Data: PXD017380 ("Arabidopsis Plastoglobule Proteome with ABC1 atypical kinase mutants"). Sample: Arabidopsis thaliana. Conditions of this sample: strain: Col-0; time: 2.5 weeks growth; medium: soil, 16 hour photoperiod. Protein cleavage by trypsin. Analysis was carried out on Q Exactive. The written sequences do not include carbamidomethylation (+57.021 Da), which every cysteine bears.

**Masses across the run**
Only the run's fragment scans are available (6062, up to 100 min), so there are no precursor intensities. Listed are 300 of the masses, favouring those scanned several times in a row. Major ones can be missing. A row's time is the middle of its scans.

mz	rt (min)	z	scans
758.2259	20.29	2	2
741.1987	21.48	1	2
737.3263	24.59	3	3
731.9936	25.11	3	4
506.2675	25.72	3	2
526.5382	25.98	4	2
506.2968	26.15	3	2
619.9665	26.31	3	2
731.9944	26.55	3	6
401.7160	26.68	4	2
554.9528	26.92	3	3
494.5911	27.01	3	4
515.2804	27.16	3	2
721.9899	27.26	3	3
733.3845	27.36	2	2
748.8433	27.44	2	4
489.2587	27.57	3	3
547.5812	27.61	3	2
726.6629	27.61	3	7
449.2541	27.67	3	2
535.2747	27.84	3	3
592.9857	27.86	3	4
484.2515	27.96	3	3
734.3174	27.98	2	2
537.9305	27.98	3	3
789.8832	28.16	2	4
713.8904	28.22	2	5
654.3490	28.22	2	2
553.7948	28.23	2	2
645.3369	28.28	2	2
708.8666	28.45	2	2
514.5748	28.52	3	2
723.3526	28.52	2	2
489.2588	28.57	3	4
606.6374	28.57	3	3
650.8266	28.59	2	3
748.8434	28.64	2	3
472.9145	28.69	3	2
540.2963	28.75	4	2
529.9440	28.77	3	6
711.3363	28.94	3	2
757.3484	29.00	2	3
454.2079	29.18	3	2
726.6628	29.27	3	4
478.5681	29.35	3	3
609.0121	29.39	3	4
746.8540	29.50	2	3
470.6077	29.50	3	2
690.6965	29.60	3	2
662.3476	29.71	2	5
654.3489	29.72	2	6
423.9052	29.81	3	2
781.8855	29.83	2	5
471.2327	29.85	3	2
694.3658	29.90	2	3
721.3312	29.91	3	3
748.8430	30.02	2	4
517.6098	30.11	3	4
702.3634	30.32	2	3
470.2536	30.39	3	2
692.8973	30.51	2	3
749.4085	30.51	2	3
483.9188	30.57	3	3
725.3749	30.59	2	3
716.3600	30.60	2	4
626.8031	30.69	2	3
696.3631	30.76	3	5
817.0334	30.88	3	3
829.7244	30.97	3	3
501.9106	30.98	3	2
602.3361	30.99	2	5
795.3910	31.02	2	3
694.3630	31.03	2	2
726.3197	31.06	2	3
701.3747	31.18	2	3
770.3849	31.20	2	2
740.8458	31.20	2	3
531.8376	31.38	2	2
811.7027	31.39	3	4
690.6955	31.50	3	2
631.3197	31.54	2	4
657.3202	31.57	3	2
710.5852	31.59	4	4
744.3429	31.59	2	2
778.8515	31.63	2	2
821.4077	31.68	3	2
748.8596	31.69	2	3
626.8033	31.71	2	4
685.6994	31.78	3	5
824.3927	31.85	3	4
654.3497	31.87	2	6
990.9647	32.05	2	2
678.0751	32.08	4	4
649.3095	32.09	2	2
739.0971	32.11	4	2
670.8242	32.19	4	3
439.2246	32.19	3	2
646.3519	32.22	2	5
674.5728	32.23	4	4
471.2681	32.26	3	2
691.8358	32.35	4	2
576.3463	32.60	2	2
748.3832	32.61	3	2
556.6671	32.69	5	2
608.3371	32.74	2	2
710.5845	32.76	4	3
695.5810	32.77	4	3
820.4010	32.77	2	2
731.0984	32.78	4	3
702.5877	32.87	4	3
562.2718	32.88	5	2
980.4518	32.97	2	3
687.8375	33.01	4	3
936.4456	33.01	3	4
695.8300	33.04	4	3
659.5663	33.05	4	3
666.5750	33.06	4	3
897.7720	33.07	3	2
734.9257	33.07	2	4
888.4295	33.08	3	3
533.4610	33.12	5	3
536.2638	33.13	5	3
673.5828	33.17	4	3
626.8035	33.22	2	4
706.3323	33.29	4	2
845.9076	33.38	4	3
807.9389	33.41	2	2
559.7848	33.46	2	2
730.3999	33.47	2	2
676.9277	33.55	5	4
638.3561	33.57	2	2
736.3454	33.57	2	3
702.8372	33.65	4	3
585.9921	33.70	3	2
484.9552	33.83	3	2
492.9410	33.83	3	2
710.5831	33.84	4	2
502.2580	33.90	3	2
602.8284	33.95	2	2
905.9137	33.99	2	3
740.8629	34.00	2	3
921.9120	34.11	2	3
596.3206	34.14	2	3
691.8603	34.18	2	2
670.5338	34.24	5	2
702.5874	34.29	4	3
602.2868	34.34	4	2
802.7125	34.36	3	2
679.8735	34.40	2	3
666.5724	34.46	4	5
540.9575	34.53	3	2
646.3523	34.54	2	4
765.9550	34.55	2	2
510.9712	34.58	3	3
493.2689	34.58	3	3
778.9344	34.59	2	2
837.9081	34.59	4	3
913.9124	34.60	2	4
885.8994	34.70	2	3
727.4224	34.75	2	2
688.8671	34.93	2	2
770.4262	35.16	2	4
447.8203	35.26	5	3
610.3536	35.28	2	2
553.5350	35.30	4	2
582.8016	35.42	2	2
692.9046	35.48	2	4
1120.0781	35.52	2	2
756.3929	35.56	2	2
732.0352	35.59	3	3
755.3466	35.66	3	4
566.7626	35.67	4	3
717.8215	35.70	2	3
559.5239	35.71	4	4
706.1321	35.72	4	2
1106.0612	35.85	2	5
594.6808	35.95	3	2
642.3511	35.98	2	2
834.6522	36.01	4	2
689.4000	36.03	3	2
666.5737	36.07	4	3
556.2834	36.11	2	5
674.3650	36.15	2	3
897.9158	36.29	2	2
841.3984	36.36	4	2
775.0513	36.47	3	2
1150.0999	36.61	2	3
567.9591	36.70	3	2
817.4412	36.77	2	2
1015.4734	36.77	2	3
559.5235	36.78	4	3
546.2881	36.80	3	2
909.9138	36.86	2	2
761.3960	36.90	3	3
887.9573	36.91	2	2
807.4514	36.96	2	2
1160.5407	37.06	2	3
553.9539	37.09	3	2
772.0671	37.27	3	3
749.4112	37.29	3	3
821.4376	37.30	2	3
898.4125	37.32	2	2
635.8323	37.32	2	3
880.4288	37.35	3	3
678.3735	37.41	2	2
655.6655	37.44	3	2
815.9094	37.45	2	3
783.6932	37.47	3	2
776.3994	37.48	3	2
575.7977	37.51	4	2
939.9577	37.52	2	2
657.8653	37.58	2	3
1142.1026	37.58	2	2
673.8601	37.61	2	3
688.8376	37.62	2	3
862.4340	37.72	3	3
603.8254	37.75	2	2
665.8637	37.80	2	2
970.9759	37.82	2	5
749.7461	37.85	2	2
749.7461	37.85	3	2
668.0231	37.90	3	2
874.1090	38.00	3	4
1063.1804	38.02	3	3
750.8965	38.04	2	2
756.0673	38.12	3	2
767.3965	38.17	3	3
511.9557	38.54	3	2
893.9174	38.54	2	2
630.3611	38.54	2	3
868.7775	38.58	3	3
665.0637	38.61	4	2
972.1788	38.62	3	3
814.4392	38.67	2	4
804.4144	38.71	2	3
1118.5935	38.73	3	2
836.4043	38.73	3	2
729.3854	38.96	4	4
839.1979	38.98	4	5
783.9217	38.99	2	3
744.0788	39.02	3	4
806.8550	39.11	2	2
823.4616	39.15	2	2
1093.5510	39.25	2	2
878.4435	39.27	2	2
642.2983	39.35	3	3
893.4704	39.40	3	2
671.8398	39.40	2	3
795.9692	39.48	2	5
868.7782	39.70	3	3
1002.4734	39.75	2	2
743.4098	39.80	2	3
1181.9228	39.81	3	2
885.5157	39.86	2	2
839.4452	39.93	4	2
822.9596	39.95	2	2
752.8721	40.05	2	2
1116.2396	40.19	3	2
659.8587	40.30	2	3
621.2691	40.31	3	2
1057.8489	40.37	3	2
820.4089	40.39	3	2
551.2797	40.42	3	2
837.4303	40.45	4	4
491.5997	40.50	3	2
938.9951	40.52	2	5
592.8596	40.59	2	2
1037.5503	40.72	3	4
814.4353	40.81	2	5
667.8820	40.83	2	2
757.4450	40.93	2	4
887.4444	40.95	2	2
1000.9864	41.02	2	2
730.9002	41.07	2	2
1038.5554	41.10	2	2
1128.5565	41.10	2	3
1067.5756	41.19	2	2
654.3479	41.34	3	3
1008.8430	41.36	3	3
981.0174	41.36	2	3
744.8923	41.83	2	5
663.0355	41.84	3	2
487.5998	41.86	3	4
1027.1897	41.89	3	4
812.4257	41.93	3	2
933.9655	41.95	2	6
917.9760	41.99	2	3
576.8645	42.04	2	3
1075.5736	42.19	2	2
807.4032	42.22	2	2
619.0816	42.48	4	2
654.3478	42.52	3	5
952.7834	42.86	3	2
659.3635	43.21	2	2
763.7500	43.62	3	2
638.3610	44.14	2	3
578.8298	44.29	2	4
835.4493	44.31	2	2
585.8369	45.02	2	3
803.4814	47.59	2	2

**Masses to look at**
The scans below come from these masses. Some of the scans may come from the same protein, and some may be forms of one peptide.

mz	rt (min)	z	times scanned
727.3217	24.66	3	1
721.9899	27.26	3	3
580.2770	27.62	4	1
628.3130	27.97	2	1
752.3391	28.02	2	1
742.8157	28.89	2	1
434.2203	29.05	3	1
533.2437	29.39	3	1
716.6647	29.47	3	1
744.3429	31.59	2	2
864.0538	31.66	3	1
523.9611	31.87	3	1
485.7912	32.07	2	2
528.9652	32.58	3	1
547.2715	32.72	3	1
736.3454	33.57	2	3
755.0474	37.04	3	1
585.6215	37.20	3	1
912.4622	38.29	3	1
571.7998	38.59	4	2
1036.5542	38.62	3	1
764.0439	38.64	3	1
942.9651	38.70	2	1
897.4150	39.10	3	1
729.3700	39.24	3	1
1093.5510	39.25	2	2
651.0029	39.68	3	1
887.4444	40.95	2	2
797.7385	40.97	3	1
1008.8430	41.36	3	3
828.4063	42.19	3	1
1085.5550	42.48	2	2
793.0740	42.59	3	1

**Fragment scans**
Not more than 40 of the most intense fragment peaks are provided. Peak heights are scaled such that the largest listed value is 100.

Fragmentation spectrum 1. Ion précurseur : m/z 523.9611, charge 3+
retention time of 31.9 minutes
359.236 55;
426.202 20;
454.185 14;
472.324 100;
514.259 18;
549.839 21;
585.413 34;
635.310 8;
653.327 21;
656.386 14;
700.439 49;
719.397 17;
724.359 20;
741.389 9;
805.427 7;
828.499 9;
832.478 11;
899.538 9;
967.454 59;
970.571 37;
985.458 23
Assignments: 472.324: y4; 967.454: b9-H2O; 359.236: y3; 700.439: y6; 970.571: y9; 585.413: y5; 985.458: b9; 549.839: y10++; 653.327: b6-H2O; 724.359: b7-H2O; 454.185: b4-H2O; 656.386: y12++; 899.538: y8; 828.499: y7
Putative peptide: EENVKAAQDILLAR
Est. probability: 0.99
From: Fructose-bisphosphate aldolase 1, chloroplastic (FBA1, Q9SJU4)

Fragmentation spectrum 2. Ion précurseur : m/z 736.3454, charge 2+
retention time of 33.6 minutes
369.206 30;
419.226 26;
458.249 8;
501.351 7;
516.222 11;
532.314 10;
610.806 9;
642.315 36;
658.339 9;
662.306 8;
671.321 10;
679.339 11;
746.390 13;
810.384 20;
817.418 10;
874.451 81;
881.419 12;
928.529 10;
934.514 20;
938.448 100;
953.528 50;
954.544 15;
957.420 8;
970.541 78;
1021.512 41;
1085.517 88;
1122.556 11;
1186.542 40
Assignments: 938.448: y9; 1085.517: y10; 874.451: y9-CH4SO; 1021.512: y10-CH4SO; 1186.542: y11; 642.315: y12++; 419.226: y4; 810.384: y7; 746.390: y7-CH4SO; 881.419: y8; 516.222: b5-H2O; 679.339: y6; 532.314: y5; 662.306: b7
Putative peptide: MGPTFGAMM(ox)ISGQK
Est. probability: 0.75
Other contenders: MGPTFGAM(ox)MISGQK 0.25
Same sequence; the site is what is uncertain.
From: Thiamine thiazole synthase, chloroplastic (THI1, Q38814)

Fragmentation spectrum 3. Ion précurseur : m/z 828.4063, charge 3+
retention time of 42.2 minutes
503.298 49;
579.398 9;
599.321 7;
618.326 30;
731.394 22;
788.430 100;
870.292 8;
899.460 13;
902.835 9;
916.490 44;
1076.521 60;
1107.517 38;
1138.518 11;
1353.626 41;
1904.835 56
Assignments: 788.430: y8; 1076.521: y10; 1904.835: y17; 503.298: y5; 916.490: y9; 1353.626: y12; 1107.517: y20++; 618.326: y6; 899.460: y9-NH3; 579.398: b6
Putative peptide: GLVPLVGSYDESW(kyn)CQGLDGLASR
Est. probability: 0.40
From: Fructose-bisphosphate aldolase 1, chloroplastic (FBA1, Q9SJU4), if the peptide is right

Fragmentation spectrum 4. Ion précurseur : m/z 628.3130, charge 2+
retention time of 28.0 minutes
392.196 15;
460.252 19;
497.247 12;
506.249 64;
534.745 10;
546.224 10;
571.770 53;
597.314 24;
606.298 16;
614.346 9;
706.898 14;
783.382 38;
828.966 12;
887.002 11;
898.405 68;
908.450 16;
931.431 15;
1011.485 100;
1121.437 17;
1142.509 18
Assignments: 1011.485: y9; 898.405: y8; 506.249: y9++; 571.770: y10++; 783.382: y7; 597.314: y5; 460.252: y4; 1142.509: y10; 392.196: y7++; 497.247: y9-H2O++
Putative peptide: IMLDGEHGIDR
Est. probability: 0.99
From: Fructose-bisphosphate aldolase 1, chloroplastic (FBA1, Q9SJU4)

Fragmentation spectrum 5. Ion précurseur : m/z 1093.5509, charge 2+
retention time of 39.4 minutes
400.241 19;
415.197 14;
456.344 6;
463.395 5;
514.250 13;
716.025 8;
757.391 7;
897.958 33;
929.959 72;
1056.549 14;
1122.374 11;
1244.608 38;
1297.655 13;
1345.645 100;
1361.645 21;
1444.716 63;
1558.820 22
Assignments: 1345.645: y13; 929.959: y18++; 1444.716: y14; 1244.608: y12; 897.958: y18-CH4SO++; 1056.549: y10; 757.391: y7
Putative peptide: EVVPGM(ox)IVTGMEVAEIDGAPR
Est. probability: 0.90
From: Thiamine thiazole synthase, chloroplastic (THI1, Q38814)

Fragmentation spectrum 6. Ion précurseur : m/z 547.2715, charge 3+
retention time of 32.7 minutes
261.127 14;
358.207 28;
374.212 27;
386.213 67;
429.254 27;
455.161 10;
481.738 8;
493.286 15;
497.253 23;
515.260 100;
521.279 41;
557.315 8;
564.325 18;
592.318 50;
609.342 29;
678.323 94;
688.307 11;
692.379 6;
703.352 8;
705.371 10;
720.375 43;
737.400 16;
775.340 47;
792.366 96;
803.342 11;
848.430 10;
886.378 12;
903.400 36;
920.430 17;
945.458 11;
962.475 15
Assignments: 515.260: y4; 792.366: y6; 678.323: y5; 386.213: y3; 592.318: b5; 775.340: y6-NH3; 720.375: b6; 521.279: b4; 903.400: y7-NH3; 429.254: int(PIFA); 374.212: b3; 497.253: y4-H2O; 564.325: a5; 920.430: y7; 962.475: b8; 493.286: a4; 261.127: b2; 945.458: b8-NH3; 848.430: b7; 703.352: b6-NH3; 557.315: int(PIFAQ); 692.379: a6
Putative peptide: YPIFAQQNYENPR
Est. probability: 0.90
Other contenders: PYIFAQQNYENPR 0.05
Two adjacent residues could be the other way round.
From: Cytochrome f (petA, P56771)

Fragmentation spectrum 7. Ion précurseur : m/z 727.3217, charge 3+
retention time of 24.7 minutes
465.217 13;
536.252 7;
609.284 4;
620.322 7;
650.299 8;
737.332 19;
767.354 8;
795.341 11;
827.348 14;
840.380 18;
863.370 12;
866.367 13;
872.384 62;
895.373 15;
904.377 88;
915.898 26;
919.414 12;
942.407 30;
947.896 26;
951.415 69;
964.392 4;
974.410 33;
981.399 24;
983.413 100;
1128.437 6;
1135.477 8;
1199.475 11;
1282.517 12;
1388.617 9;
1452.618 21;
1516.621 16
Assignments: 983.413: y19++; 904.377: y17++; 951.415: y19-CH4SO++; 872.384: y17-CH4SO++; 974.410: y19-H2O++; 947.896: y18++; 915.898: y18-CH4SO++; 981.399: y9; 1452.618: y14-CH4SO; 737.332: y7; 1516.621: y14; 895.373: y17-H2O++; 827.348: y15++; 465.217: y4; 866.367: y8; 1282.517: y12-CH4SO; 795.341: y15-CH4SO++; 1199.475: y11; 650.299: y6; 1135.477: y11-CH4SO; 536.252: y5; 1128.437: y10; 609.284: int(PGHGIM(ox))
Putative peptide: TIASPGHGIM(ox)AM(ox)DESNATCGK
Est. probability: 0.99
From: Fructose-bisphosphate aldolase 1, chloroplastic (FBA1, Q9SJU4)

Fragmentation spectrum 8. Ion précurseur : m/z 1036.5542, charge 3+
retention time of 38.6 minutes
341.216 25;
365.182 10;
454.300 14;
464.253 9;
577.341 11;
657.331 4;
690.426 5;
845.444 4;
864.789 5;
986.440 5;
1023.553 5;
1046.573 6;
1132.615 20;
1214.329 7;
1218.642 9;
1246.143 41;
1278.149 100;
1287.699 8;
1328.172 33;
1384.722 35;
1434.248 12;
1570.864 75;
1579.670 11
Assignments: 1278.149: y24++; 1570.864: y14; 1246.143: y24-CH4SO++; 341.216: b3; 1132.615: y21++; 454.300: b4; 577.341: y4; 365.182: y2; 464.253: y3; 1046.573: y9; 690.426: y5; 845.444: y15-H2O++
Putative peptide: QIVLVGSM(ox)GGTNINHPLNSIGNANILVW(diox)K
Est. probability: 0.40
From: Uncharacterized protein At2g37660, chloroplastic (At2g37660, O80934), if the peptide is right

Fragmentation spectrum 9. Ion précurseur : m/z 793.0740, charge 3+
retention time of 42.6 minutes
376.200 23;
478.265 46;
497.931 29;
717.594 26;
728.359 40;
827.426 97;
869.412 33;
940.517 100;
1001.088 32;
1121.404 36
Assignments: 940.517: b8; 827.426: b7; 478.265: y4; 728.359: b6; 869.412: y7
Putative peptide: RDDDLLVLPTDAALFEDPSFK
Est. probability: 0.90
From: L-ascorbate peroxidase T, chloroplastic (APXT, Q42593)

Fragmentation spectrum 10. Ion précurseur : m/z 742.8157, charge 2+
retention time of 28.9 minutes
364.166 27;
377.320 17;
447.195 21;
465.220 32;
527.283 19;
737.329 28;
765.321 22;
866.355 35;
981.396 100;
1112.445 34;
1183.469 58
Compared with scan 7, the neutral mass is about 695.33 Da lighter. Shared peaks include that scan's y4, y7, y8 and y9.
Assignments: 981.396: y9; 1183.469: y11; 866.355: y8; 1112.445: y10; 465.220: y4; 737.329: y7; 364.166: y3; 447.195: y4-H2O
Putative peptide: GIMAMDESNATCGK
Est. probability: 0.99
From: Fructose-bisphosphate aldolase 1, chloroplastic (FBA1, Q9SJU4)

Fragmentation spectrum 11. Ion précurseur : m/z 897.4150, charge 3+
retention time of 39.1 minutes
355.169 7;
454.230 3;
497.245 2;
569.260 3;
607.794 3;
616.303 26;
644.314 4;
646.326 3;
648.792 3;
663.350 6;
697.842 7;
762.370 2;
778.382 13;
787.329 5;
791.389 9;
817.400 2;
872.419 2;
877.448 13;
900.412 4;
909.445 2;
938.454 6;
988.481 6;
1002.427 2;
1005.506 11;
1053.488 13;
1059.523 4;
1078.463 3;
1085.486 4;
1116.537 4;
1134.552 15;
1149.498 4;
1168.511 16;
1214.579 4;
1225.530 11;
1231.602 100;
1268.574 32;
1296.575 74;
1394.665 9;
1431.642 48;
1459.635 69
Assignments: 1231.602: y10; 1296.575: b12; 1459.635: b13; 1431.642: a13; 1268.574: a12; 616.303: y10++; 1168.511: b10; 1134.552: y9; 1053.488: b9; 877.448: y7; 778.382: y6; 1225.530: b11; 1005.506: y8; 791.389: b7; 1394.665: y11; 697.842: y11++; 988.481: y8-NH3; 938.454: b8; 663.350: y5; 787.329: int(PEQVDW(diox)); 644.314: b6; 1116.537: y9-H2O; 1214.579: y10-NH3; 646.326: y5-NH3; 607.794: y10-NH3++; 569.260: int(PEQVD); 454.230: int(PEQV); 648.792: b12++; 497.245: b5
Putative peptide: GGRPEFFFDDGAYPEQVDW(diox)IGQK
Est. probability: 0.85
From: Uncharacterized protein At2g37660, chloroplastic (At2g37660, O80934)

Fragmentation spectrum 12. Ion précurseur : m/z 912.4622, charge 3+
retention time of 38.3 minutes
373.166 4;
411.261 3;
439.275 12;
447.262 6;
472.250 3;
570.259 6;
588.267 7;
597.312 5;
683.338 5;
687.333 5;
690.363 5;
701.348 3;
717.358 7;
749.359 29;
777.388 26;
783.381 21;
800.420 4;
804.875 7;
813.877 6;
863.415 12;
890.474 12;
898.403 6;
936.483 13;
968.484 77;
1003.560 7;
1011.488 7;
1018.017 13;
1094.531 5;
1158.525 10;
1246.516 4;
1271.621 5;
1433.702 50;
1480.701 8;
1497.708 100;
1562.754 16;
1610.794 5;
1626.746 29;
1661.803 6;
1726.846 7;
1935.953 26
Relative to scan 4, the neutral mass is about 1479.75 Da heavier. Recurring here: that scan's y5, y7, y8 and y9.
Assignments: 1497.708: y13; 968.484: y17++; 1433.702: y13-CH4SO; 1626.746: y14; 749.359: y13++; 1935.953: y17; 783.381: y7; 1562.754: y14-CH4SO; 936.483: y17-CH4SO++; 1018.017: y18++; 863.415: y15++; 1158.525: y10; 1480.701: y13-NH3; 804.875: y14-H2O++; 717.358: y13-CH4SO++; 1011.488: y9; 588.267: b6; 813.877: y14++; 898.403: y8; 570.259: b6-H2O; 683.338: b7-H2O; 1271.621: y11; 1094.531: y10-CH4SO; 597.312: y5; 800.420: b8; 701.348: b7
Putative peptide: ISQDSGLVPIVEPEIM(ox)LDGEHGIDR
Est. probability: 0.99
From: Fructose-bisphosphate aldolase 1, chloroplastic (FBA1, Q9SJU4)

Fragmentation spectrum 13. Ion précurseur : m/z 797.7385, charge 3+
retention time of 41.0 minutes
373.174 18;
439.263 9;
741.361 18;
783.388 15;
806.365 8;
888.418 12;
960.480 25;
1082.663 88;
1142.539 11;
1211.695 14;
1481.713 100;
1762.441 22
Assignments: 1481.713: y13; 960.480: y17++; 373.174: b4; 741.361: y13++; 783.388: y7; 1142.539: y10
Putative peptide: DSGLVPIVEPEIMLDGEHGIDR
Est. probability: 0.60
From: Fructose-bisphosphate aldolase 1, chloroplastic (FBA1, Q9SJU4), if the peptide is right

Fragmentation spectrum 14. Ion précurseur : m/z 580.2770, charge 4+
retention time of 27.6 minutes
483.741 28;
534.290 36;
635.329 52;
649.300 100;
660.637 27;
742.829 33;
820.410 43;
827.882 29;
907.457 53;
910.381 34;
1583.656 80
Assignments: 649.300: y18+++; 907.457: y8; 635.329: y5; 820.410: y7; 534.290: y4; 742.829: y13++; 827.882: y15++
Putative peptide: TIASPGHGIMAMDESNATCGK(me)R
Est. probability: 0.25
Other contenders: TIASPGHGIMAMDESNATCGKR(me) 0.10
Same sequence; the site is what is uncertain.
From: Fructose-bisphosphate aldolase 1, chloroplastic (FBA1, Q9SJU4), if the peptide is right

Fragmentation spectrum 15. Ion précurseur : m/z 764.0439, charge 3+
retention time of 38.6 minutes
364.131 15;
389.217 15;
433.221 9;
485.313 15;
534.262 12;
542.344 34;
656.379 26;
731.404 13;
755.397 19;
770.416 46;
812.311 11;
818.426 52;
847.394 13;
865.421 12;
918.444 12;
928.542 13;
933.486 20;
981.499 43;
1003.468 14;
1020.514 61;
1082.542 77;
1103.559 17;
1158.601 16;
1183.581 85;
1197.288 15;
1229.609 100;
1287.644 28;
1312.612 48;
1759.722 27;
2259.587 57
Assignments: 1183.581: y10; 1020.514: y9; 1312.612: y11; 770.416: y7; 656.379: y6; 933.486: y8; 389.217: b4; 485.313: y4; 1003.468: y9-NH3; 847.394: b8-H2O; 865.421: b8
Putative peptide: AIGFIDTM(ox)IEYSYNNGPIQK
Est. probability: 0.90
From: Enoyl-[acyl-carrier-protein] reductase [NADH], chloroplastic (MOD1, Q9SLA8)

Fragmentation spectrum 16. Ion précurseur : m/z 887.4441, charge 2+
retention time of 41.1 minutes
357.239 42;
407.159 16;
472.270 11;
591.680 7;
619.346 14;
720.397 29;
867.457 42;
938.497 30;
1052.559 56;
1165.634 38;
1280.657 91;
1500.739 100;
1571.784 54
Assignments: 1500.739: y13; 1280.657: y11; 1052.559: y9; 1571.784: y14; 867.457: y7; 1165.634: y10; 938.497: y8; 720.397: y6; 407.159: int(AGYD); 619.346: y5; 472.270: y4
Putative peptide: TTAGYDLNAFTFDPIK
Est. probability: 0.99
From: Thiamine thiazole synthase, chloroplastic (THI1, Q38814)

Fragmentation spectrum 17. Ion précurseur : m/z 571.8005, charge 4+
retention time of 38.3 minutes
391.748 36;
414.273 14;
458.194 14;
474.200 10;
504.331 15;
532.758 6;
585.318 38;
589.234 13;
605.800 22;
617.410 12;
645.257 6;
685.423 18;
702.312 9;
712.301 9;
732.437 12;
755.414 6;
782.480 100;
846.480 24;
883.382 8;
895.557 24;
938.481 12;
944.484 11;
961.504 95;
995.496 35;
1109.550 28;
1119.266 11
Assignments: none
Putative peptide: unknown

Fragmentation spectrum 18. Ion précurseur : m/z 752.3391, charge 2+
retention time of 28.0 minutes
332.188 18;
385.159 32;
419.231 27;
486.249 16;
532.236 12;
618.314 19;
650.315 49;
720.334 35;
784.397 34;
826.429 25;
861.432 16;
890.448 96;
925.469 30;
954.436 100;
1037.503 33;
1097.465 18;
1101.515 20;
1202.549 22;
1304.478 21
Assignments: 954.436: y9; 650.315: y12++; 720.334: p-CH4SO++; 385.159: b4-H2O; 419.231: y4; 1202.549: y11; 1101.515: y10; 332.188: y3
Putative peptide: M(ox)GPTFGAM(diox)MISGQK
Est. probability: 0.25
Other contenders: M(ox)GPTFGAMM(diox)ISGQK 0.15
Same sequence; the site is what is uncertain.
From: Thiamine thiazole synthase, chloroplastic (THI1, Q38814), if the peptide is right

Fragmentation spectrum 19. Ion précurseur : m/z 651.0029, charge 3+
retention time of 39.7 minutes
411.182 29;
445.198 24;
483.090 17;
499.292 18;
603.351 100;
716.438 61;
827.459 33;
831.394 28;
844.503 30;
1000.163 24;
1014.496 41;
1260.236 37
Assignments: 603.351: y6; 716.438: y7; 827.459: y8-NH3; 844.503: y8; 831.394: b8; 499.292: y5-NH3
Putative peptide: LTGMPTETFEQISQAVAK
Est. probability: 0.60
From: Ribokinase (RBSK, A1A6H3), if the peptide is right

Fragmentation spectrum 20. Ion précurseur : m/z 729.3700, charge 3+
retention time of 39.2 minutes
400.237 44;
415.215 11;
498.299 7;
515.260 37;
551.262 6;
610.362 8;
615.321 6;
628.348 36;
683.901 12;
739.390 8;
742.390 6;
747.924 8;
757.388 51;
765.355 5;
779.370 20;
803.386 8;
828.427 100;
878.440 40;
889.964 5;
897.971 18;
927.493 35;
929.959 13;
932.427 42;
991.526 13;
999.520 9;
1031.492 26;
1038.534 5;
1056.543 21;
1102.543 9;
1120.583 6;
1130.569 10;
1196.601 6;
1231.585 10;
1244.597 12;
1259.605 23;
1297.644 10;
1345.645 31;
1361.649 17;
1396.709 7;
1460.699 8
Same neutral mass as scan 5, in a different charge state and at about the same time. The peaks in common include that scan's y7, y10, y12, y13 and y18++.
Assignments: 828.427: y8; 757.388: y7; 400.237: y4; 515.260: y5; 628.348: y6; 927.493: y9; 1345.645: y13; 1259.605: b12; 1056.543: y10; 929.959: y18++; 1244.597: y12; 1130.569: b11; 999.520: b10; 739.390: y7-H2O; 742.390: b7; 615.321: int(PGM(ox)IVT); 1038.534: y10-H2O
Putative peptide: EVVPGM(ox)IVTGMEVAEIDGAPR
Est. probability: 0.98
From: Thiamine thiazole synthase, chloroplastic (THI1, Q38814)

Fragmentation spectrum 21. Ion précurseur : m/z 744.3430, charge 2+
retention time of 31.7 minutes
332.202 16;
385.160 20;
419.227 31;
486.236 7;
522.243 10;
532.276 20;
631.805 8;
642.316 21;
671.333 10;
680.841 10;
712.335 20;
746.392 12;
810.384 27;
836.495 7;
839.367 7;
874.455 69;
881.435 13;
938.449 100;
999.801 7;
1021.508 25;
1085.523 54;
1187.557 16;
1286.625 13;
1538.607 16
Assignments: 938.449: y9; 874.455: y9-CH4SO; 1085.523: y10; 419.227: y4; 810.384: y7; 642.316: y12++; 385.160: b4-H2O; 332.202: y3; 881.435: y8; 746.392: y7-CH4SO; 486.236: b5-CH4SO
Putative peptide: M(ox)GPTFGAM(ox)MISGQK
Est. probability: 0.45
Other contenders: M(ox)GPTFGAMM(ox)ISGQK 0.45
Same sequence; the site is what is uncertain.
From: Thiamine thiazole synthase, chloroplastic (THI1, Q38814)

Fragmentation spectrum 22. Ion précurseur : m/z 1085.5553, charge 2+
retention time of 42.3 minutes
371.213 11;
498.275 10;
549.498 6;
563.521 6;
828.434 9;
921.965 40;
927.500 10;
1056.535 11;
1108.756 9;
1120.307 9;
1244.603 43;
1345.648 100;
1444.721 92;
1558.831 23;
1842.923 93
Relative to scan 5, the neutral mass is about 15.99 Da lighter. Recurring here: scan 5's y10, y12, y13 and y14. Shifted by that mass, divided by the ion's charge: that scan's y18++ to 921.965.
Assignments: 1345.648: y13; 1842.923: y18; 1444.721: y14; 1244.603: y12; 921.965: y18++; 1056.535: y10; 498.275: int(PGMIV); 927.500: y9; 828.434: y8
Putative peptide: EVVPGMIVTGMEVAEIDGAPR
Est. probability: 0.90
From: Thiamine thiazole synthase, chloroplastic (THI1, Q38814)

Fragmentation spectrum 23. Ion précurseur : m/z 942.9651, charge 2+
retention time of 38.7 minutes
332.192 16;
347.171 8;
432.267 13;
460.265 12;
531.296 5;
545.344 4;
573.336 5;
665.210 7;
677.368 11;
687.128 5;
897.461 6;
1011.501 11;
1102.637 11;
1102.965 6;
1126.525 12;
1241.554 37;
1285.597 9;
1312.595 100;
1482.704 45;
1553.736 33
Assignments: 1312.595: y12; 1482.704: y14; 1241.554: y11; 1553.736: y15; 432.267: a5; 460.265: b5; 1126.525: y10; 1011.501: y9; 677.368: y6; 897.461: y8
Putative peptide: AFIAGIADDNGYGW(diox)AIAK
Est. probability: 0.35
From: Enoyl-[acyl-carrier-protein] reductase [NADH], chloroplastic (MOD1, Q9SLA8), if the peptide is right

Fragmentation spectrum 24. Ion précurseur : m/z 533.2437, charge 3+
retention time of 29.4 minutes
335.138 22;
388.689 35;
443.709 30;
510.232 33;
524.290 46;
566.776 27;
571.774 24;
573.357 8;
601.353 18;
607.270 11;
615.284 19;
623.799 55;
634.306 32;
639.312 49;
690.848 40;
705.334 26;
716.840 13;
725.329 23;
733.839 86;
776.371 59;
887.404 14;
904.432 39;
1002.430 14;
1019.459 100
Assignments: 1019.459: y8; 733.839: y12++; 776.371: y6; 623.799: y10++; 639.312: y5; 524.290: y4; 904.432: y7; 388.689: y6++; 510.232: y8++; 443.709: y7-H2O++; 566.776: y9++; 705.334: y11++; 725.329: y12-NH3++; 335.138: int(GYN); 615.284: y10-NH3++; 1002.430: y8-NH3; 887.404: y7-NH3
Putative peptide: MGYNIDQHDYSVR
Est. probability: 0.99
From: Translation initiation factor IF3-2, chloroplastic (IF3-2, O82234) (or a close relative)

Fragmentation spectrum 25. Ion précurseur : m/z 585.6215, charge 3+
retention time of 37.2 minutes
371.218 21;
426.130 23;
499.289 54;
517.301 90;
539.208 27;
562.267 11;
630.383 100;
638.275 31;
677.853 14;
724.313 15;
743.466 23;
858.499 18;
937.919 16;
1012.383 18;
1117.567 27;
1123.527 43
Assignments: 630.383: y5; 517.301: y4; 499.289: y4-H2O; 638.275: b7; 539.208: b6; 1117.567: y10; 743.466: y6; 1012.383: b11; 858.499: y7
Putative peptide: SAGADIVGSDDLIEQIK + an aluminium ion in place of three protons (+23.958 Da) (site open)
Est. probability: 0.40
From: Large ribosomal subunit protein uL1c (RPL1, Q9LY66), if the peptide is right

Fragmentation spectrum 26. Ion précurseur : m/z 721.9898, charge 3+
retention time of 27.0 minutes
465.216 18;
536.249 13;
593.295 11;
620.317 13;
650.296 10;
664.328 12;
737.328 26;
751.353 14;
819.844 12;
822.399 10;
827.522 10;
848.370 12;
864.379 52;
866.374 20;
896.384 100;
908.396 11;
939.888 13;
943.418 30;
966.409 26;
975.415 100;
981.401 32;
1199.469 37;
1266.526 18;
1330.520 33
Compared with scan 7, this peptide measures about 16.00 Da lighter. Recurring here: scan 7's y4, y5, y6, y7, y8, y9 and y11. Shifted by that mass, divided by the ion's charge: scan 7's y17++ to 896.384, y18++ to 939.888, y19++ to 975.415.
Assignments: 896.384: y17++; 975.415: y19++; 864.379: y17-CH4SO++; 1199.469: y11; 1330.520: y12; 981.401: y9; 943.418: y19-CH4SO++; 966.409: y19-H2O++; 737.328: y7; 866.374: y8; 465.216: y4; 939.888: y18++; 536.249: y5; 848.370: y8-H2O; 650.296: y6
Putative peptide: TIASPGHGIMAM(ox)DESNATCGK
Est. probability: 0.70
Other contenders: TIASPGHGIM(ox)AMDESNATCGK 0.30
Same sequence; the site is what is uncertain.
From: Fructose-bisphosphate aldolase 1, chloroplastic (FBA1, Q9SJU4)

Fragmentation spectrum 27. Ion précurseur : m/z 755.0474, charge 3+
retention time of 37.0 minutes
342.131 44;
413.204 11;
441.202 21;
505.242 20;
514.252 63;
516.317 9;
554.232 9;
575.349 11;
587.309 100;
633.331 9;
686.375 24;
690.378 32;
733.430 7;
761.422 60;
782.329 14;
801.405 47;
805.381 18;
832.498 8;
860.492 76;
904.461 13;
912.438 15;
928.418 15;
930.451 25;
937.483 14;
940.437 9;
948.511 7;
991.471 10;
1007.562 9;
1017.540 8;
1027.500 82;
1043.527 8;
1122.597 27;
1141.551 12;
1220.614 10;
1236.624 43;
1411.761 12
Assignments: 587.309: y5; 1027.500: y9; 860.492: b8; 514.252: y9++; 761.422: b7; 801.405: y7; 342.131: int(PED); 1236.624: b11; 690.378: b6; 1122.597: b10; 930.451: y8; 686.375: y6; 441.202: int(PEDV); 505.242: y9-H2O++; 928.418: y17-NH3++; 912.438: y8-H2O; 1141.551: y10; 575.349: b5; 1007.562: b9; 832.498: a8; 733.430: a7
Putative peptide: KVYALDAVFDNPEDVPEDVK
Est. probability: 0.99
From: Enoyl-[acyl-carrier-protein] reductase [NADH], chloroplastic (MOD1, Q9SLA8)

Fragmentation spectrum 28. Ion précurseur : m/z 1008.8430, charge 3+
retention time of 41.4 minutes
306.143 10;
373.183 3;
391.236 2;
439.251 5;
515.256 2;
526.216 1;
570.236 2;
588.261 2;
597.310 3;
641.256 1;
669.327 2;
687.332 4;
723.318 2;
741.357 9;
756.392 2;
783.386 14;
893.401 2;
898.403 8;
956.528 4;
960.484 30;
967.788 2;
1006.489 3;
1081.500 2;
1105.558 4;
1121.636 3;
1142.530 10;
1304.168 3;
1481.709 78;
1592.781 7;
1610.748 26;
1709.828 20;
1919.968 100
Against scan 4, the neutral mass is about 1768.90 Da heavier. Shared peaks include that scan's y5, y7, y8 and y10.
Assignments: 1919.968: y17; 1481.709: y13; 960.484: y17++; 1610.748: y14; 1709.828: y15; 783.386: y7; 306.143: b3; 1142.530: y10; 741.357: y13++; 898.403: y8; 1105.558: b11; 597.310: y5; 1006.489: b10; 893.401: b9
Putative peptide: YAAISQDSGLVPIVEPEIMLDGEHGIDR
Est. probability: 0.90
From: Fructose-bisphosphate aldolase 1, chloroplastic (FBA1, Q9SJU4)

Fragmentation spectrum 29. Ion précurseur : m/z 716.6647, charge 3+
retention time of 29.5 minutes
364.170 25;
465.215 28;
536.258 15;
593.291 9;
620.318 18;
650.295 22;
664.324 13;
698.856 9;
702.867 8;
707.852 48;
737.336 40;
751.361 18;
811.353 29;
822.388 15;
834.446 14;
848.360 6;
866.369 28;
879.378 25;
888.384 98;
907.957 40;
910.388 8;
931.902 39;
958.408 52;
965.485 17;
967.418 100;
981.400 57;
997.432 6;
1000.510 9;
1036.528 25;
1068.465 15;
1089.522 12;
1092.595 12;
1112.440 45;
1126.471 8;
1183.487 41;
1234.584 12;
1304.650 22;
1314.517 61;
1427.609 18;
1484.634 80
Against scan 7, this peptide measures about 31.97 Da lighter. Recurring here: scan 7's y4, y5, y6, y7, y8 and y9. Shifted by that mass, divided by the ion's charge: that scan's y14 to 1484.634, y15++ to 811.353, y17++ to 888.384, y18++ to 931.902, y19++ to 967.418.
Assignments: 967.418: y19++; 888.384: y17++; 1484.634: y14; 1314.517: y12; 981.400: y9; 958.408: y19-H2O++; 1112.440: y10; 1183.487: y11; 737.336: y7; 931.902: y18++; 811.353: y15++; 866.369: y8; 465.215: y4; 1036.528: b11; 364.170: y3; 879.378: y17-H2O++; 650.295: y6; 1427.609: y13; 965.485: b10; 536.258: y5; 834.446: b9; 593.291: int(PGHGIM); 848.360: y8-H2O
Putative peptide: TIASPGHGIMAMDESNATCGK
Est. probability: 0.90
From: Fructose-bisphosphate aldolase 1, chloroplastic (FBA1, Q9SJU4)

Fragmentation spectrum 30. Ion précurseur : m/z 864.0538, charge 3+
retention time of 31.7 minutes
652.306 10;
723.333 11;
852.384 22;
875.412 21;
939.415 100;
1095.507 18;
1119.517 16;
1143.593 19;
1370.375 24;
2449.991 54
Assignments: 939.415: y9; 852.384: y8; 875.412: y9-CH4SO; 1095.507: y11; 723.333: y7; 652.306: y6
Putative peptide: TDVSTLDSDVSSSSNGVSEADM(ox)TAAK
Est. probability: 0.60
From: Pyruvate, phosphate dikinase regulatory protein 1, chloroplastic (RP1, O49562), if the peptide is right

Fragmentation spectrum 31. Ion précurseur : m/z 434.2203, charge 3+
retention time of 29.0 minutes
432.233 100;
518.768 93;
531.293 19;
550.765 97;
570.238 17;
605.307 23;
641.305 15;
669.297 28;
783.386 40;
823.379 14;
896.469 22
Assignments: 432.233: y4; 550.765: y10++; 518.768: y10-CH4SO++; 783.386: y7; 896.469: y8; 531.293: y5
Putative peptide: SIGM(ox)IDHVPGMK
Est. probability: 0.90
From: Thiamine thiazole synthase, chloroplastic (THI1, Q38814)

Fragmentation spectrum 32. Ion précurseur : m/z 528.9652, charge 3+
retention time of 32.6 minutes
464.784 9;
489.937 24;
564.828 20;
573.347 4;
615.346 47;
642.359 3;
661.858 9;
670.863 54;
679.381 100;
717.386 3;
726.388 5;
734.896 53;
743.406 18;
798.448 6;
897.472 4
Assignments: 679.381: y11++; 670.863: y11-NH3++; 734.896: y12-NH3++; 615.346: y10++; 564.828: y9++; 743.406: y12++; 464.784: y7++; 798.448: y6-NH3; 573.347: y4
Putative peptide: VQQTAEILEEIRR
Est. probability: 0.99
From: Uncharacterized protein (At1g06510, A0A654E7L6)

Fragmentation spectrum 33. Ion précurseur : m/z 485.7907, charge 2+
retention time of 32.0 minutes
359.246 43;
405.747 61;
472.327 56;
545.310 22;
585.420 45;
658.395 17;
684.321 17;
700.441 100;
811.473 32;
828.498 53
Against scan 1, this peptide measures about 599.29 Da lighter. The peaks in common include that scan's y3, y4, y5, y6 and y7.
Assignments: 700.441: y6; 405.747: y7-H2O++; 472.327: y4; 828.498: y7; 585.420: y5; 359.246: y3; 811.473: y7-NH3
Putative peptide: AAQDILLAR
Est. probability: 0.99
From: Fructose-bisphosphate aldolase 1, chloroplastic (FBA1, Q9SJU4)

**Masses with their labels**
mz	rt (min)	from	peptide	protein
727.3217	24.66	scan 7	TIASPGHGIM(ox)AM(ox)DESNATCGK	FBA1
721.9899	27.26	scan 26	TIASPGHGIMAM(ox)DESNATCGK (site uncertain)	FBA1
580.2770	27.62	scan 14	TIASPGHGIMAMDESNATCGK(me)R (only a guess)	FBA1, if the peptide is right
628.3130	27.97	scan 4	IMLDGEHGIDR	FBA1
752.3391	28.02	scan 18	M(ox)GPTFGAM(diox)MISGQK (only a guess)	THI1, if the peptide is right
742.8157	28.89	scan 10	GIMAMDESNATCGK	FBA1
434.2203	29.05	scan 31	SIGM(ox)IDHVPGMK	THI1
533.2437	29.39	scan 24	MGYNIDQHDYSVR	IF3-2 (or a close relative)
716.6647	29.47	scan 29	TIASPGHGIMAMDESNATCGK	FBA1
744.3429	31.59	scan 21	M(ox)GPTFGAM(ox)MISGQK (site uncertain)	THI1
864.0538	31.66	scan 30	TDVSTLDSDVSSSSNGVSEADM(ox)TAAK (uncertain)	RP1, if the peptide is right
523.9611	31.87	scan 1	EENVKAAQDILLAR	FBA1
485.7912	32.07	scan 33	AAQDILLAR	FBA1
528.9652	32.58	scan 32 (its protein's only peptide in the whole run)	VQQTAEILEEIRR	Uncharacterized protein (A0A654E7L6) (rests on one peptide)
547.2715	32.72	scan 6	YPIFAQQNYENPR	petA
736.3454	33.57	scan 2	MGPTFGAMM(ox)ISGQK (site uncertain)	THI1
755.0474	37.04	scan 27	KVYALDAVFDNPEDVPEDVK	MOD1
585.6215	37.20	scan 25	SAGADIVGSDDLIEQIK with an aluminium ion in place of three protons (+23.958 Da); the site is not settled (only a guess)	RPL1, if the peptide is right
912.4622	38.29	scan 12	ISQDSGLVPIVEPEIM(ox)LDGEHGIDR	FBA1
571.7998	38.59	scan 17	unlabelled	-
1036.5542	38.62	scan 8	QIVLVGSM(ox)GGTNINHPLNSIGNANILVW(diox)K (only a guess)	At2g37660, if the peptide is right
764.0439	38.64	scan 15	AIGFIDTM(ox)IEYSYNNGPIQK	MOD1
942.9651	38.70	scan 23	AFIAGIADDNGYGW(diox)AIAK (only a guess)	MOD1, if the peptide is right
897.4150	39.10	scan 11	GGRPEFFFDDGAYPEQVDW(diox)IGQK	At2g37660
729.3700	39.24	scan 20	EVVPGM(ox)IVTGMEVAEIDGAPR	THI1
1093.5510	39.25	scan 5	EVVPGM(ox)IVTGMEVAEIDGAPR	THI1
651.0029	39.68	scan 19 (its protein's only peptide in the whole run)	LTGMPTETFEQISQAVAK (uncertain)	RBSK, if the peptide is right (rests on one peptide)
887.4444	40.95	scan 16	TTAGYDLNAFTFDPIK	THI1
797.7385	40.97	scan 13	DSGLVPIVEPEIMLDGEHGIDR (uncertain)	FBA1, if the peptide is right
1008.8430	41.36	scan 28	YAAISQDSGLVPIVEPEIMLDGEHGIDR	FBA1
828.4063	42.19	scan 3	GLVPLVGSYDESW(kyn)CQGLDGLASR (only a guess)	FBA1, if the peptide is right
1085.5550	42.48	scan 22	EVVPGMIVTGMEVAEIDGAPR	THI1
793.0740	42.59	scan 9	RDDDLLVLPTDAALFEDPSFK	APXT

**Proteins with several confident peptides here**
- Scans 1, 4, 7, 10, 12, 26, 28, 29 and 33: 7 peptides of Fructose-bisphosphate aldolase 1, chloroplastic (FBA1, Q9SJU4). These scans cover residues 62-82, 212-239 and 354-367 of its 399 residues. Scans 3, 13 and 14 may belong here too.
- Scans 2, 5, 16, 20, 21, 22 and 31: 4 peptides of Thiamine thiazole synthase, chloroplastic (THI1, Q38814). These scans cover residues 47-62, 247-258 and 275-309 of its 349 residues. Scan 18 may belong here too.
- Scans 15 and 27: 2 peptides of Enoyl-[acyl-carrier-protein] reductase [NADH], chloroplastic (MOD1, Q9SLA8). These scans cover residues 160-179 and 319-338 of its 390 residues. Scan 23 may belong here too.